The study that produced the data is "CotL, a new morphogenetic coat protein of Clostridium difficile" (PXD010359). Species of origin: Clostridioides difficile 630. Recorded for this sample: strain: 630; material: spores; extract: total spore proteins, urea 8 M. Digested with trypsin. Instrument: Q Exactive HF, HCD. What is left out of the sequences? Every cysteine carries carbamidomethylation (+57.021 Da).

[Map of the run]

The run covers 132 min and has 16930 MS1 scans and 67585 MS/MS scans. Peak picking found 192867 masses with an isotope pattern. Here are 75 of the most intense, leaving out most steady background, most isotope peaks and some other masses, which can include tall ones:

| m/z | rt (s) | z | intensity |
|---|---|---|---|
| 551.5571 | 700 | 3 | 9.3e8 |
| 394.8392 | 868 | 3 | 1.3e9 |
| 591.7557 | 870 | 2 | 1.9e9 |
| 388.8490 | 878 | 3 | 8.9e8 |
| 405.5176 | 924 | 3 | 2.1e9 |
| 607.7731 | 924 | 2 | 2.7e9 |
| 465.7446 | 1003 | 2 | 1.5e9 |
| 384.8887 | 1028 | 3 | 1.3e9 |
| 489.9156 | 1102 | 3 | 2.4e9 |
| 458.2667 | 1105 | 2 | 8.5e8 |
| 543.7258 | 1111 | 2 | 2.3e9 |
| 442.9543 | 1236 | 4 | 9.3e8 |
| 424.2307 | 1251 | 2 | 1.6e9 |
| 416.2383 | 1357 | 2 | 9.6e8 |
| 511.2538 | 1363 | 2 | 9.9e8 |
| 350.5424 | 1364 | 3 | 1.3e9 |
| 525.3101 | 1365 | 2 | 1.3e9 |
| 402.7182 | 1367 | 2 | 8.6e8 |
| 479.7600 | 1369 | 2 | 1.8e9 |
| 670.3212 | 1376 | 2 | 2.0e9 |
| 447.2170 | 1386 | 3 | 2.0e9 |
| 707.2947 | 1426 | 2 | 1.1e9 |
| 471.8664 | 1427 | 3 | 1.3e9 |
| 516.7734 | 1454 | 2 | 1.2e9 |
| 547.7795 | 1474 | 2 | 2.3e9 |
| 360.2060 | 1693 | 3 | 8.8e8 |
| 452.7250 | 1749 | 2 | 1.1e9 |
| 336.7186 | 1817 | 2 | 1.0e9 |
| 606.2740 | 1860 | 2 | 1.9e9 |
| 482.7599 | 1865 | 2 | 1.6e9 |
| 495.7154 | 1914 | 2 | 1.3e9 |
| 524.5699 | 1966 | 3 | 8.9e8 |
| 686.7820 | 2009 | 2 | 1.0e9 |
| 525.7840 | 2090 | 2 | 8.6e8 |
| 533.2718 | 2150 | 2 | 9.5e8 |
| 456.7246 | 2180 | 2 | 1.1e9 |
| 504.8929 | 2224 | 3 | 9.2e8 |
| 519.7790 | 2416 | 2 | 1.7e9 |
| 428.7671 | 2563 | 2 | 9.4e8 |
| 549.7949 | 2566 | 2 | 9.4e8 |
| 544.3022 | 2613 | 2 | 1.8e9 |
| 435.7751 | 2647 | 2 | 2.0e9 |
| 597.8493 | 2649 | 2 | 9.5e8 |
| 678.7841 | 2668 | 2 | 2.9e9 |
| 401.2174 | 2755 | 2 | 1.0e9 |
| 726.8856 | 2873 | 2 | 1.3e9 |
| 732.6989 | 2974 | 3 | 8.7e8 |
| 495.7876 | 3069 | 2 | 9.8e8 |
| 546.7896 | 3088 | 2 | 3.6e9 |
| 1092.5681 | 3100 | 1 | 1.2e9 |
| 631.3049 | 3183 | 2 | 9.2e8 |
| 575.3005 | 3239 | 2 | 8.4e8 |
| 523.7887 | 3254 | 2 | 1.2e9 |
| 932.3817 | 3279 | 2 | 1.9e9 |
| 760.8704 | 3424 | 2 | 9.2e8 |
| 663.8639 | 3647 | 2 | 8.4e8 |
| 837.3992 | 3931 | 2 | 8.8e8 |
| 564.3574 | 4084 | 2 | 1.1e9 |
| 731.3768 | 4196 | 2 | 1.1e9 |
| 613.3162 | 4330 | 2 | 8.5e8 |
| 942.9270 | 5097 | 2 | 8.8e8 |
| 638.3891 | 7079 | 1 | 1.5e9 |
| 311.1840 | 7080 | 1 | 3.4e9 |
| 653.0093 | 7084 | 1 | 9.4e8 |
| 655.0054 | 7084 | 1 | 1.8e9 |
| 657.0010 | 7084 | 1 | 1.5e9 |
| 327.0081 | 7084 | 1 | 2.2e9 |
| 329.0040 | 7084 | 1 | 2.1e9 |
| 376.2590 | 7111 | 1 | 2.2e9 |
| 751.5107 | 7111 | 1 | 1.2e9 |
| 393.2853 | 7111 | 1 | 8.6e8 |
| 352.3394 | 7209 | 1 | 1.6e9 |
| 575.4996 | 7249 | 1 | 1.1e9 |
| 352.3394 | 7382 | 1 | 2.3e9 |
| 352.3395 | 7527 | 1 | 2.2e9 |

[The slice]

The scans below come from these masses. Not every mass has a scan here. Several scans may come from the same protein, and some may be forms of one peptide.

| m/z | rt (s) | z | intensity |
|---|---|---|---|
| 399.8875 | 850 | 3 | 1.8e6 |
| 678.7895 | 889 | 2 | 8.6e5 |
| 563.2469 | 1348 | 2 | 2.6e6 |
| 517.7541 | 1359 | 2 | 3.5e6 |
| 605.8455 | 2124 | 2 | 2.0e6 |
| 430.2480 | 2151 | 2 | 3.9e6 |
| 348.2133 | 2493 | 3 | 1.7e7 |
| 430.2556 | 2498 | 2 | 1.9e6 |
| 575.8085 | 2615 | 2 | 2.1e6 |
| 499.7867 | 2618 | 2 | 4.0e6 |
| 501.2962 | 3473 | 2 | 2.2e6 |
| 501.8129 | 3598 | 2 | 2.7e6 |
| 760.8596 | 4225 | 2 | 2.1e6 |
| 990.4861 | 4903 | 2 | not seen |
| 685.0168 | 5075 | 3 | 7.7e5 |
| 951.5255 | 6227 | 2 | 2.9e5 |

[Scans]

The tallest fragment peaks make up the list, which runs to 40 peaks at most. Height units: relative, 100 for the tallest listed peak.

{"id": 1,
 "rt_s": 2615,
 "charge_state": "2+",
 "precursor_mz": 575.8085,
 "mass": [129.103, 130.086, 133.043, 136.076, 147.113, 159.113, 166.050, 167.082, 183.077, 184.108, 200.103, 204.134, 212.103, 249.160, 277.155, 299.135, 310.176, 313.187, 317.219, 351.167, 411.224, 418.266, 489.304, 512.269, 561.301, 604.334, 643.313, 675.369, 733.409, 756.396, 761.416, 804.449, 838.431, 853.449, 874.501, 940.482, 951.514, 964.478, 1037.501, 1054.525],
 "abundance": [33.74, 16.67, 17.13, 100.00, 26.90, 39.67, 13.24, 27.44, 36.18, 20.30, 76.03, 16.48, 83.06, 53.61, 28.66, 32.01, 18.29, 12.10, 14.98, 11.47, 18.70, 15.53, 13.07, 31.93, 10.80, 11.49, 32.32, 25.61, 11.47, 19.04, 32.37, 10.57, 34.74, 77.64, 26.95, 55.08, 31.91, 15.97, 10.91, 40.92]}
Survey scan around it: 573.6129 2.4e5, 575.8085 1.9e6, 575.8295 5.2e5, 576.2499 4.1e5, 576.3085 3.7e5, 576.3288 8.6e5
Candidate peptides:
#1 AQLYADATLGK - 99%
Protein: DUF4132 domain-containing protein (CD630_03400, Q18D80)
Matched peaks: immonium Y = 136.08 | b(2) = 200.10 | b(2)-17 = 183.08 | y(8) = 838.43 | y(1)-18 = 129.10 | y(9) = 951.51 | y(1) = 147.11 | y(7) = 675.37 | y(1)-17 = 130.09 | y(2) = 204.13 | y(4) = 418.27 | y(3) = 317.22 | y(5) = 489.30 | b(3) = 313.19 | y(6) = 604.33

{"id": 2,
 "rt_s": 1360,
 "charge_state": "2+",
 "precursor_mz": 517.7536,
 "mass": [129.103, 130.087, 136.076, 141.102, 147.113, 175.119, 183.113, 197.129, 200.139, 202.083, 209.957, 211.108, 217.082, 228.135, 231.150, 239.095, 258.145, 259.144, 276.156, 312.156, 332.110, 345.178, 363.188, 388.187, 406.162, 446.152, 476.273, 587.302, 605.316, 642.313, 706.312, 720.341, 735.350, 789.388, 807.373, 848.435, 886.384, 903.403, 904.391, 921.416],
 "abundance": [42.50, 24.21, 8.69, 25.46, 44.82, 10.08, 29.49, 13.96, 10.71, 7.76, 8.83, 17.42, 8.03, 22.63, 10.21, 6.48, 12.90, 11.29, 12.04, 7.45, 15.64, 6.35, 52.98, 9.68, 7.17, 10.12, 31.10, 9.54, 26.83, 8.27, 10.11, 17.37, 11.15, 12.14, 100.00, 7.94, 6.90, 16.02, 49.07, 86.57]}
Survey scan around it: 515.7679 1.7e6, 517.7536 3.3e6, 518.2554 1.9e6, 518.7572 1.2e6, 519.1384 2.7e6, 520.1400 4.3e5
Candidate peptides:
#1 INSDELSEK - 50%
#2 INSDEISEK - 50%
These differ only by I and L, which have the same mass.
Protein: DUF4132 domain-containing protein (CD630_03400, Q18D80)
Matched peaks (best match): y(7) = 807.37 | y(8) = 921.42 | y(3) = 363.19 | y(8)-17 = 904.39 | y(1) = 147.11 | y(1)-18 = 129.10 | y(4) = 476.27 | y(5) = 605.32 | y(1)-17 = 130.09 | b(2) = 228.14 | b(2)-17 = 211.11 | y(6) = 720.34 | y(8)-18 = 903.40 | int(SDE) = 332.11 | y(2)-18 = 258.15 | y(2) = 276.16 | a(2) = 200.14 | int(NSDE) = 446.15 | y(5)-18 = 587.30 | int(SE) = 217.08 | int(NS) = 202.08 | y(3)-18 = 345.18

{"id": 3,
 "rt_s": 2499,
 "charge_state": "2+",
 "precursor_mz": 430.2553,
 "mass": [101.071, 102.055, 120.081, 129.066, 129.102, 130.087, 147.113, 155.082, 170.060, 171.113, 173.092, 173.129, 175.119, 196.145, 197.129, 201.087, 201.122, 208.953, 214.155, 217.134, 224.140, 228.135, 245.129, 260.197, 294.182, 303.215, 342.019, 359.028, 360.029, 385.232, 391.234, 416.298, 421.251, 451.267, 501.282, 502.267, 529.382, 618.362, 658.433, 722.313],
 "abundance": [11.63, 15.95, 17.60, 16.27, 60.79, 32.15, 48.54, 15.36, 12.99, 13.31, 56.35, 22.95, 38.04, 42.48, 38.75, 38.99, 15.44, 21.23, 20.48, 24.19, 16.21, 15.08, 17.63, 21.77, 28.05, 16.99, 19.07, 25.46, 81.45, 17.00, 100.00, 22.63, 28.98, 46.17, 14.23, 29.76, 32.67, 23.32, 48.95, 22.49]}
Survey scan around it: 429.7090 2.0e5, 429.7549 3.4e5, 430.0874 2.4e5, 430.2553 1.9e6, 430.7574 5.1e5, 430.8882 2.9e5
Candidate peptides:
#1 QIVQPFK - 50%
#2 QLVQPFK - 45%
These differ only by I and L, which have the same mass.
Protein: DUF4132 domain-containing protein (CD630_03400, Q18D80)
Matched peaks (best match): y(3) = 391.23 | y(1)-18 = 129.10 | y(1) = 147.11 | b(4)-18 = 451.27 | y(1)-17 = 130.09 | y(4)-17 = 502.27 | prec-18^2 = 421.25 | y(2) = 294.18 | y(5) = 618.36 | a(2) = 214.16 | immonium F = 120.08 | b(2)-18 = 224.14 | y(4)-18 = 501.28 | a(1) = 101.07

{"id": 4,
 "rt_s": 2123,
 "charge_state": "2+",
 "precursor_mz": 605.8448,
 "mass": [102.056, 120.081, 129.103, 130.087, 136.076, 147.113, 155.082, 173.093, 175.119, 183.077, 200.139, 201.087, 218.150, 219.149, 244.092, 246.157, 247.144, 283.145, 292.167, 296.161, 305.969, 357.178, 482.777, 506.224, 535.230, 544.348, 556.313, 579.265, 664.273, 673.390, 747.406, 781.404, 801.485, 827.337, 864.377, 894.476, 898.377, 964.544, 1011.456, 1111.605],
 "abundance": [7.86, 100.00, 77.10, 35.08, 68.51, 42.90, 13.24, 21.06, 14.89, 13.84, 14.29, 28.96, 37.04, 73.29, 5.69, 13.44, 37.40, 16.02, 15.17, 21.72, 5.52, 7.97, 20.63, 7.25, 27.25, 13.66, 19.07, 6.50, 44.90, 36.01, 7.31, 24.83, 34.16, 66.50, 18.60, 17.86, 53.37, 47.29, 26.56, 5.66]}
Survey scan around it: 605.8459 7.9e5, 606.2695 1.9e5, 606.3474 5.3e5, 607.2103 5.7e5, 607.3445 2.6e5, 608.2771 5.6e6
Candidate peptides:
#1 VFYKENIVAK - 99%
Protein: DUF4132 domain-containing protein (CD630_03400, Q18D80)
Matched peaks: immonium F = 120.08 | y(1)-18 = 129.10 | a(2) = 219.15 | immonium Y = 136.08 | y(8) = 964.54 | y(1) = 147.11 | b(2) = 247.14 | y(2) = 218.15 | y(6) = 673.39 | y(1)-17 = 130.09 | y(7) = 801.49 | y(8)^2 = 482.78 | y(9)^2 = 556.31 | b(7) = 894.48 | int(YK) = 292.17 | y(2)-18 = 200.14 | y(5) = 544.35 | int(ENI) = 357.18 | immonium E = 102.06 | int(EN) = 244.09 | y(9) = 1111.61

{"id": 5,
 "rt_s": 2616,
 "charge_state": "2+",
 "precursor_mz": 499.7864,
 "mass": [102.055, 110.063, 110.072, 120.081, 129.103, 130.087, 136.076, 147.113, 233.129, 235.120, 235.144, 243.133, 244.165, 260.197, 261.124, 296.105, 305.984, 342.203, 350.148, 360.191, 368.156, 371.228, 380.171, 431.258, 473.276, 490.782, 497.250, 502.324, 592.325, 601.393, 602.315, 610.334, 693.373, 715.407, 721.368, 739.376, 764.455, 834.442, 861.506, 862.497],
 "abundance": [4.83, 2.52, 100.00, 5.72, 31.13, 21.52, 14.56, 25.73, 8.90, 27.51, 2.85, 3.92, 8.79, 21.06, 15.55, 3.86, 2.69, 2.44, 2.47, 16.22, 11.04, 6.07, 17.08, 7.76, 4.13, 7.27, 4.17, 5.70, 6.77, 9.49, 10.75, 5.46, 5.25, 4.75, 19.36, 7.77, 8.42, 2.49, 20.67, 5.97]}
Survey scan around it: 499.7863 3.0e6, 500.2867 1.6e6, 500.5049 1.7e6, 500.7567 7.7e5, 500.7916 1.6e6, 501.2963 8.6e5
Candidate peptides:
#1 HPYVLELK - 99%
Protein: DUF4132 domain-containing protein (CD630_03400, Q18D80)
Matched peaks: immonium H = 110.07 | y(1)-18 = 129.10 | b(2) = 235.12 | y(1) = 147.11 | y(1)-17 = 130.09 | y(2) = 260.20 | y(7) = 861.51 | b(6)-18 = 721.37 | b(3)-18 = 380.17 | int(PYV) = 360.19 | int(PY) = 261.12 | immonium Y = 136.08 | int(PYVLE) = 602.32 | y(5) = 601.39 | int(PY-28) = 233.13 | y(6) = 764.46 | b(6) = 739.38 | y(7)^2 = 431.26 | prec-18^2 = 490.78 | b(5)-18 = 592.33 | y(3)-18 = 371.23 | y(4) = 502.32 | b(5) = 610.33 | immonium E = 102.06 | int(PYVLEL) = 715.41 | b(4) = 497.25 | int(PYVL) = 473.28 | int(LE) = 243.13 | b(7)-18 = 834.44 | int(VLE) = 342.20

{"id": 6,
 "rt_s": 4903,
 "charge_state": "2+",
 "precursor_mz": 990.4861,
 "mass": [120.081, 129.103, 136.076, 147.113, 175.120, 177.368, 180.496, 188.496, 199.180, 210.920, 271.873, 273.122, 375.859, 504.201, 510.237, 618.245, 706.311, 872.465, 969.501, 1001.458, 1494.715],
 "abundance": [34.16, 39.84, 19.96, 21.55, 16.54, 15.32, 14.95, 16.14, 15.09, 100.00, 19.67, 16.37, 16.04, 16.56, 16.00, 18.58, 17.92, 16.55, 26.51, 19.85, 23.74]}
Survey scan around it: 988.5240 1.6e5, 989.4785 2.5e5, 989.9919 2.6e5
Candidate peptides: no peptide assigned

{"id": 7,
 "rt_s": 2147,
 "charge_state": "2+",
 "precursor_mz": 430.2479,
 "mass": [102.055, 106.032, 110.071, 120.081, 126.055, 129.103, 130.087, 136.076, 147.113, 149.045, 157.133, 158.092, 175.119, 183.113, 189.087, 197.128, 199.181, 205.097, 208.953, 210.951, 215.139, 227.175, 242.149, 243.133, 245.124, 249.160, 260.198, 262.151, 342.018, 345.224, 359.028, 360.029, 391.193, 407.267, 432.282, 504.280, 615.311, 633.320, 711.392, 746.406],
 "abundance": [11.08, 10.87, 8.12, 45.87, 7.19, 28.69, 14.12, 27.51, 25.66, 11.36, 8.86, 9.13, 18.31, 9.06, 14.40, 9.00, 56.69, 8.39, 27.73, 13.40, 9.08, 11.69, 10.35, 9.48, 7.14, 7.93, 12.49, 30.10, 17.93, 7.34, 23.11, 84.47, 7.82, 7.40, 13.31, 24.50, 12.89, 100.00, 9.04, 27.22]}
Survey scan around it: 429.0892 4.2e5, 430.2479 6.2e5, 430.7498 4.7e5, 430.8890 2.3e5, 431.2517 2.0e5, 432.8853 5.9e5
Candidate peptides:
#1 IIEIESR - 99%
Protein: DUF4132 domain-containing protein (CD630_03400, Q18D80)
Matched peaks: y(5) = 633.32 | a(2) = 199.18 | y(2) = 262.15 | y(6) = 746.41 | y(4) = 504.28 | y(1) = 175.12 | y(5)-18 = 615.31 | b(2) = 227.18 | immonium E = 102.06 | y(1)-17 = 158.09 | y(3) = 391.19 | y(2)-17 = 245.12

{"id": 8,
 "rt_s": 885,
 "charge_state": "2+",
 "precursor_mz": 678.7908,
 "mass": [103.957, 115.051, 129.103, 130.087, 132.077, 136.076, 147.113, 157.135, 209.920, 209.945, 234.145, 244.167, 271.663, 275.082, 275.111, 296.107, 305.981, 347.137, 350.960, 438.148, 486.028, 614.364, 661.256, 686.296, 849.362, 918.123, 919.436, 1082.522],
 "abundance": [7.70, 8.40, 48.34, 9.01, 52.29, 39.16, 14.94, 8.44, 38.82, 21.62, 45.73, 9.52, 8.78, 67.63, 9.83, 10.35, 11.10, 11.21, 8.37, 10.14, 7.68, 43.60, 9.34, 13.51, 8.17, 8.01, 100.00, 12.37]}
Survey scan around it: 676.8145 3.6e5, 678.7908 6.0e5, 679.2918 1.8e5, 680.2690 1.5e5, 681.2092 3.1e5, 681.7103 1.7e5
Candidate peptides:
#1 NCYPTKEDDSK - 80%
Protein: DUF4132 domain-containing protein (CD630_03400, Q18D80), if the peptide is right
Matched peaks: y(8) = 919.44 | b(2) = 275.08 | y(1)-18 = 129.10 | y(2) = 234.15 | immonium Y = 136.08 | y(1) = 147.11 | int(PTKEDD) = 686.30 | y(9) = 1082.52 | b(3) = 438.15 | y(1)-17 = 130.09

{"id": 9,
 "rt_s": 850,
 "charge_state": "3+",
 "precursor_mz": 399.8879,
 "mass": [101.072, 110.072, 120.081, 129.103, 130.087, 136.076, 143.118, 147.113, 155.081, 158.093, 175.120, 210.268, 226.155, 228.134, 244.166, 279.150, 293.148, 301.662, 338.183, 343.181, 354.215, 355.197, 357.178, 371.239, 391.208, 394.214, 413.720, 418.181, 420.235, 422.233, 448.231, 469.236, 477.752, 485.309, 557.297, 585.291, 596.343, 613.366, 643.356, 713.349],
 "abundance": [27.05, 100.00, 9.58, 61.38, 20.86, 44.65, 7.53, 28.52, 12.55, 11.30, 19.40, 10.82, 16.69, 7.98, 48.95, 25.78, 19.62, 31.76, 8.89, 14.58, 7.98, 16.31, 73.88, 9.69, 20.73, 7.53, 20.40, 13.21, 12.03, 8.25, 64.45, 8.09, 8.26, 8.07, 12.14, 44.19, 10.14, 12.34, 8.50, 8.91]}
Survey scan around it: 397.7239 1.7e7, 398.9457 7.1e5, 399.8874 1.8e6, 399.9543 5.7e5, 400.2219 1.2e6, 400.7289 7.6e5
Candidate peptides:
#1 RYAGHQIQPK - 99%
Protein: DUF4132 domain-containing protein (CD630_03400, Q18D80)
Matched peaks: immonium H = 110.07 | b(6)^2 = 357.18 | b(4) = 448.23 | y(1)-18 = 129.10 | y(2) = 244.17 | immonium Y = 136.08 | b(5) = 585.29 | y(1) = 147.11 | immonium Q = 101.07 | y(1)-17 = 130.09 | b(3) = 391.21 | b(7)^2 = 413.72 | b(5)^2 = 293.15 | y(2)-18 = 226.16 | y(3)-17 = 355.20 | y(5) = 613.37 | a(5) = 557.30 | a(4) = 420.24 | y(5)-17 = 596.34 | b(6) = 713.35 | b(8)^2 = 477.75 | b(8)-17^2 = 469.24 | y(4) = 485.31 | y(3)-18 = 354.22 | prec-17^3 = 394.21

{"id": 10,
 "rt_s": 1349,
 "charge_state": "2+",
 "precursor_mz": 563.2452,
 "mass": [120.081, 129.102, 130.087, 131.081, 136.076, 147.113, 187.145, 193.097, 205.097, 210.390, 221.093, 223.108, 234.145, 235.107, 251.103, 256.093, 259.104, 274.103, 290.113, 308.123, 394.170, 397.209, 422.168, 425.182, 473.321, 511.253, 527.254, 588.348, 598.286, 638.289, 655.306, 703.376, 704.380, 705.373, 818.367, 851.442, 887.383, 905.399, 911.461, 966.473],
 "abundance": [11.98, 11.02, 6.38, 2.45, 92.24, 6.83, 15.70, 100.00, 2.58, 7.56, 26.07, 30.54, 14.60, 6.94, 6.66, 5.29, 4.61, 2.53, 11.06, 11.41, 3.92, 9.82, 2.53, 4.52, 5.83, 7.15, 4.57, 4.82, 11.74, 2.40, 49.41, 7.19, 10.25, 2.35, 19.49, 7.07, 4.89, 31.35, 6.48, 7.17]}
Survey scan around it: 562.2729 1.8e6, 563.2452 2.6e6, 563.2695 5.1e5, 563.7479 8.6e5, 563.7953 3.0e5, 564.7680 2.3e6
Candidate peptides:
#1 GYSYGSNYSK - 99%
Protein: DUF4132 domain-containing protein (CD630_03400, Q18D80)
Matched peaks: a(2) = 193.10 | immonium Y = 136.08 | y(6) = 655.31 | y(8) = 905.40 | int(YS-28) = 223.11 | b(2) = 221.09 | y(7) = 818.37 | y(2) = 234.15 | y(5) = 598.29 | b(3) = 308.12 | b(3)-18 = 290.11 | y(1)-18 = 129.10 | y(3) = 397.21 | y(4) = 511.25 | y(1) = 147.11 | int(YS) = 251.10 | y(1)-17 = 130.09 | y(8)-18 = 887.38 | int(GSN) = 259.10 | int(YGSN) = 422.17 | y(6)-17 = 638.29
Looks chimeric with: ASDFDDAVRK [z=2] - b(3) = 274.10 | y(4) = 473.32 | y(5) = 588.35 | y(6) = 703.38

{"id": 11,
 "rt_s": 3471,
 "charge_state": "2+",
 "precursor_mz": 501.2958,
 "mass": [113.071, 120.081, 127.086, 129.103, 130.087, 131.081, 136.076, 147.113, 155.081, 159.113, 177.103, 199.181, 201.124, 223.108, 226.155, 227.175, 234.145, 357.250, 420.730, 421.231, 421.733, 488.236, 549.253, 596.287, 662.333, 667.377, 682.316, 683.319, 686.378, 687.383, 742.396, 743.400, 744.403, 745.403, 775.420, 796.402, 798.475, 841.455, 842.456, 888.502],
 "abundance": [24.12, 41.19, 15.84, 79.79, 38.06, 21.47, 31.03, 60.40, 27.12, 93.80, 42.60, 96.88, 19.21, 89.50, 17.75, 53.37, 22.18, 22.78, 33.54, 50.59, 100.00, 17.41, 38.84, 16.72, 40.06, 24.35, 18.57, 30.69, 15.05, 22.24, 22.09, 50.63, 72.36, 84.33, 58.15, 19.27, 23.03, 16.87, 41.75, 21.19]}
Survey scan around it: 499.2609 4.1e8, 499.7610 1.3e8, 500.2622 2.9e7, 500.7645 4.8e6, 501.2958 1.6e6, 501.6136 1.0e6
Candidate peptides:
#1 ILLLAEDSK - 99%
Protein: DUF4132 domain-containing protein (CD630_03400, Q18D80)
Matched peaks: a(2) = 199.18 | y(1)-18 = 129.10 | y(1) = 147.11 | y(7) = 775.42 | b(2) = 227.18 | y(6) = 662.33 | y(5) = 549.25 | y(1)-17 = 130.09 | y(2) = 234.15 | y(8) = 888.50

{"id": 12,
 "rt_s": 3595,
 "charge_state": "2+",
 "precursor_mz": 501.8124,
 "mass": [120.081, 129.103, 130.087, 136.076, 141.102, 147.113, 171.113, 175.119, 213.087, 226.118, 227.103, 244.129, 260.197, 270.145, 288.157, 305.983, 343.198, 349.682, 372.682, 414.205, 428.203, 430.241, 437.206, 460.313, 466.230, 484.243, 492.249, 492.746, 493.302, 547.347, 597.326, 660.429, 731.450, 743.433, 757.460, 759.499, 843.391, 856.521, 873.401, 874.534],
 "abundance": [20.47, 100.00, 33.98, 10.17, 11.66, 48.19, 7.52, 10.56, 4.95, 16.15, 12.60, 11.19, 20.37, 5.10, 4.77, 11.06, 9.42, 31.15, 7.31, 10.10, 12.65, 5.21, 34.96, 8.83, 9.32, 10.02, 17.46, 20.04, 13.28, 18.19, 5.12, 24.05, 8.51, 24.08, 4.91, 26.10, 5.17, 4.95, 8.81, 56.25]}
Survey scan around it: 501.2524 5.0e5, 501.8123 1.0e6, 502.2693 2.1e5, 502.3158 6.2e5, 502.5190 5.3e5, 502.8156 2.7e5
Candidate peptides:
#1 KDVLSSLLK - 99%
Protein: DUF4132 domain-containing protein (CD630_03400, Q18D80)
Matched peaks: y(1)-18 = 129.10 | y(8) = 874.53 | y(1) = 147.11 | y(1)-17 = 130.09 | y(7) = 759.50 | b(7) = 743.43 | y(6) = 660.43 | y(2) = 260.20 | y(5) = 547.35 | b(2)-18 = 226.12 | prec-17^2 = 493.30 | b(2)-17 = 227.10 | b(2) = 244.13 | b(3) = 343.20 | y(4) = 460.31 | int(LSS-18) = 270.15 | b(8) = 856.52 | int(LSS) = 288.16

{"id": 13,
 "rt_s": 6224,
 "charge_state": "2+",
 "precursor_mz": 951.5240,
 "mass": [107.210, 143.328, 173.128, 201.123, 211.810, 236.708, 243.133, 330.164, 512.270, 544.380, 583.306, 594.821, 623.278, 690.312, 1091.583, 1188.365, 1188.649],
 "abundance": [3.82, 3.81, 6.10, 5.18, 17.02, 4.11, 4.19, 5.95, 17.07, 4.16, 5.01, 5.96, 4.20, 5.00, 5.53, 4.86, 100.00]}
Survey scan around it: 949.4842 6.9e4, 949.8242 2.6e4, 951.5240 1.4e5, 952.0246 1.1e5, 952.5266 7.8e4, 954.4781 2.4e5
Candidate peptides:
#1 SLELASIPPILFSEVMR - 45%
#2 SLELASIPPIIFSEVMR - 45%
These differ only by I and L, which have the same mass.
Protein: DUF4132 domain-containing protein (CD630_03400, Q18D80)
Matched peaks (best match): a(2) = 173.13 | y(10)^2 = 594.82 | b(3) = 330.16 | y(9) = 1091.58 | b(2) = 201.12 | b(6)-18 = 583.31 | int(LE) = 243.13

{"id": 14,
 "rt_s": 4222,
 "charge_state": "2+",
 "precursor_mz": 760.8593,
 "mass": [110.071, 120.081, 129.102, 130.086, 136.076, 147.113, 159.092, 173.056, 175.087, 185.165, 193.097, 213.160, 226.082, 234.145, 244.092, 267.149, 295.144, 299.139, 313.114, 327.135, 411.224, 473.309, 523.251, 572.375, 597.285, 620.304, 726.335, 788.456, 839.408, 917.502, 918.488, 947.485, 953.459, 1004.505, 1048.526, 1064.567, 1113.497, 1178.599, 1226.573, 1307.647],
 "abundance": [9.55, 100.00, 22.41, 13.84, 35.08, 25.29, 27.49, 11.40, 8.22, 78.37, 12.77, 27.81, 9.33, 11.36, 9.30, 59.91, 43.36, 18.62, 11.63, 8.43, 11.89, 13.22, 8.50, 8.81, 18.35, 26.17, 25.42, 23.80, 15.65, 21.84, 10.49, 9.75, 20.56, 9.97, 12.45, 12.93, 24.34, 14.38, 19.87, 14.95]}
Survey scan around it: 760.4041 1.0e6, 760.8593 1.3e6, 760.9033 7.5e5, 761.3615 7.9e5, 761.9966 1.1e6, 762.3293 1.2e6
Candidate peptides:
#1 FFICNIEGETYK - 99%
Protein: DUF4132 domain-containing protein (CD630_03400, Q18D80)
Matched peaks: immonium F = 120.08 | a(2) = 267.15 | b(2) = 295.14 | immonium Y = 136.08 | y(6) = 726.34 | y(1) = 147.11 | y(9) = 1113.50 | y(1)-18 = 129.10 | y(8) = 953.46 | y(10) = 1226.57 | y(5) = 597.29 | y(7) = 839.41 | y(1)-17 = 130.09 | y(3) = 411.22

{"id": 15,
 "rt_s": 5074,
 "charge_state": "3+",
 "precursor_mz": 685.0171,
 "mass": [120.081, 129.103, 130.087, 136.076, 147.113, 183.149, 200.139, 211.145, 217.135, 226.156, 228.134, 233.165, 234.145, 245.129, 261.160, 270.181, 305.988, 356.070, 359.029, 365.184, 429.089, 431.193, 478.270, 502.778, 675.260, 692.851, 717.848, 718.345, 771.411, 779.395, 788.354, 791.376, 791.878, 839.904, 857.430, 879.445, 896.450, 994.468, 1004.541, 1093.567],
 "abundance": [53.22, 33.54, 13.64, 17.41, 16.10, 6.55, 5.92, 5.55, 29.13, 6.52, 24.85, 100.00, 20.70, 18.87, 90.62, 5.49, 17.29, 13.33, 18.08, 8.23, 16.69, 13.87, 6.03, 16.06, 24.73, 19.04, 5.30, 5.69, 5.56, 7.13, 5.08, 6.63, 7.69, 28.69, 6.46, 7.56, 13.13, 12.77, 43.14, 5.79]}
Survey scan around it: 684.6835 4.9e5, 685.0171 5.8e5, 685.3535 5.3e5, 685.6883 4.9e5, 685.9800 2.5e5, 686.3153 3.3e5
Candidate peptides:
#1 IFLPFADEDPKTAEIMSK as its M+1 isotope - 99%
Protein: DUF4132 domain-containing protein (CD630_03400, Q18D80)
Matched peaks: a(2) = 233.17 | b(2) = 261.16 | immonium F = 120.08 | y(9) = 1004.54 | y(1)-18 = 129.10 | int(PF-28) = 217.14 | y(15)^2 = 839.90 | int(PFADED) = 675.26 | y(2) = 234.15 | int(PF) = 245.13 | y(1) = 147.11 | y(9)^2 = 502.78 | int(PFAD) = 431.19 | y(1)-17 = 130.09 | y(16)^2 = 896.45 | y(3) = 365.18 | y(14)^2 13C = 791.88 | y(7) = 779.40 | y(14)^2 = 791.38 | int(LP-28) = 183.15 | int(PK) = 226.16 | y(4) = 478.27 | y(13)^2 13C = 718.35 | int(LP) = 211.15 | y(13)^2 = 717.85

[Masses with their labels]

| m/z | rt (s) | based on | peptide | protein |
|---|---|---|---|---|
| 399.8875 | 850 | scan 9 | RYAGHQIQPK | DUF4132 domain-containing protein (Q18D80) |
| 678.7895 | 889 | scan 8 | NCYPTKEDDSK (uncertain) | DUF4132 domain-containing protein (Q18D80), if the peptide is right |
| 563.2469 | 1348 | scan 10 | GYSYGSNYSK | DUF4132 domain-containing protein (Q18D80) |
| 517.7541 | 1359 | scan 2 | INSDELSEK (I or L uncertain) | DUF4132 domain-containing protein (Q18D80) |
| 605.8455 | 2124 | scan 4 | VFYKENIVAK | DUF4132 domain-containing protein (Q18D80) |
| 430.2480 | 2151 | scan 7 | IIEIESR | DUF4132 domain-containing protein (Q18D80) |
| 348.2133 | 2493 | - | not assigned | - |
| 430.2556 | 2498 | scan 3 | QIVQPFK (I or L uncertain) | DUF4132 domain-containing protein (Q18D80) |
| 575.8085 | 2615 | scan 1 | AQLYADATLGK | DUF4132 domain-containing protein (Q18D80) |
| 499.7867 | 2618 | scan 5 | HPYVLELK | DUF4132 domain-containing protein (Q18D80) |
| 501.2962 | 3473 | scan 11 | ILLLAEDSK | DUF4132 domain-containing protein (Q18D80) |
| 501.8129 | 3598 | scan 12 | KDVLSSLLK | DUF4132 domain-containing protein (Q18D80) |
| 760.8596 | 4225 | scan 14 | FFICNIEGETYK | DUF4132 domain-containing protein (Q18D80) |
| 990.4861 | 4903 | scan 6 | not assigned | - |
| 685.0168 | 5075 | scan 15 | IFLPFADEDPKTAEIMSK as its M+1 isotope | DUF4132 domain-containing protein (Q18D80) |
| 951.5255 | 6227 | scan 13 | SLELASIPPILFSEVMR (I or L uncertain) | DUF4132 domain-containing protein (Q18D80) |

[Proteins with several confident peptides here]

- Scans 1, 2, 3, 4, 5, 7, 9, 10, 11, 12, 13, 14 and 15: 13 peptides of DUF4132 domain-containing protein (CD630_03400, Q18D80). These scans cover residues 991-997, 1036-1054, 1180-1190, 1330-1337, 1403-1414, 1446-1452, 1461-1469, 1474-1483, 1505-1514, 1545-1561 and 1649-1675 of its 1685 residues. Scan 8 may belong here too.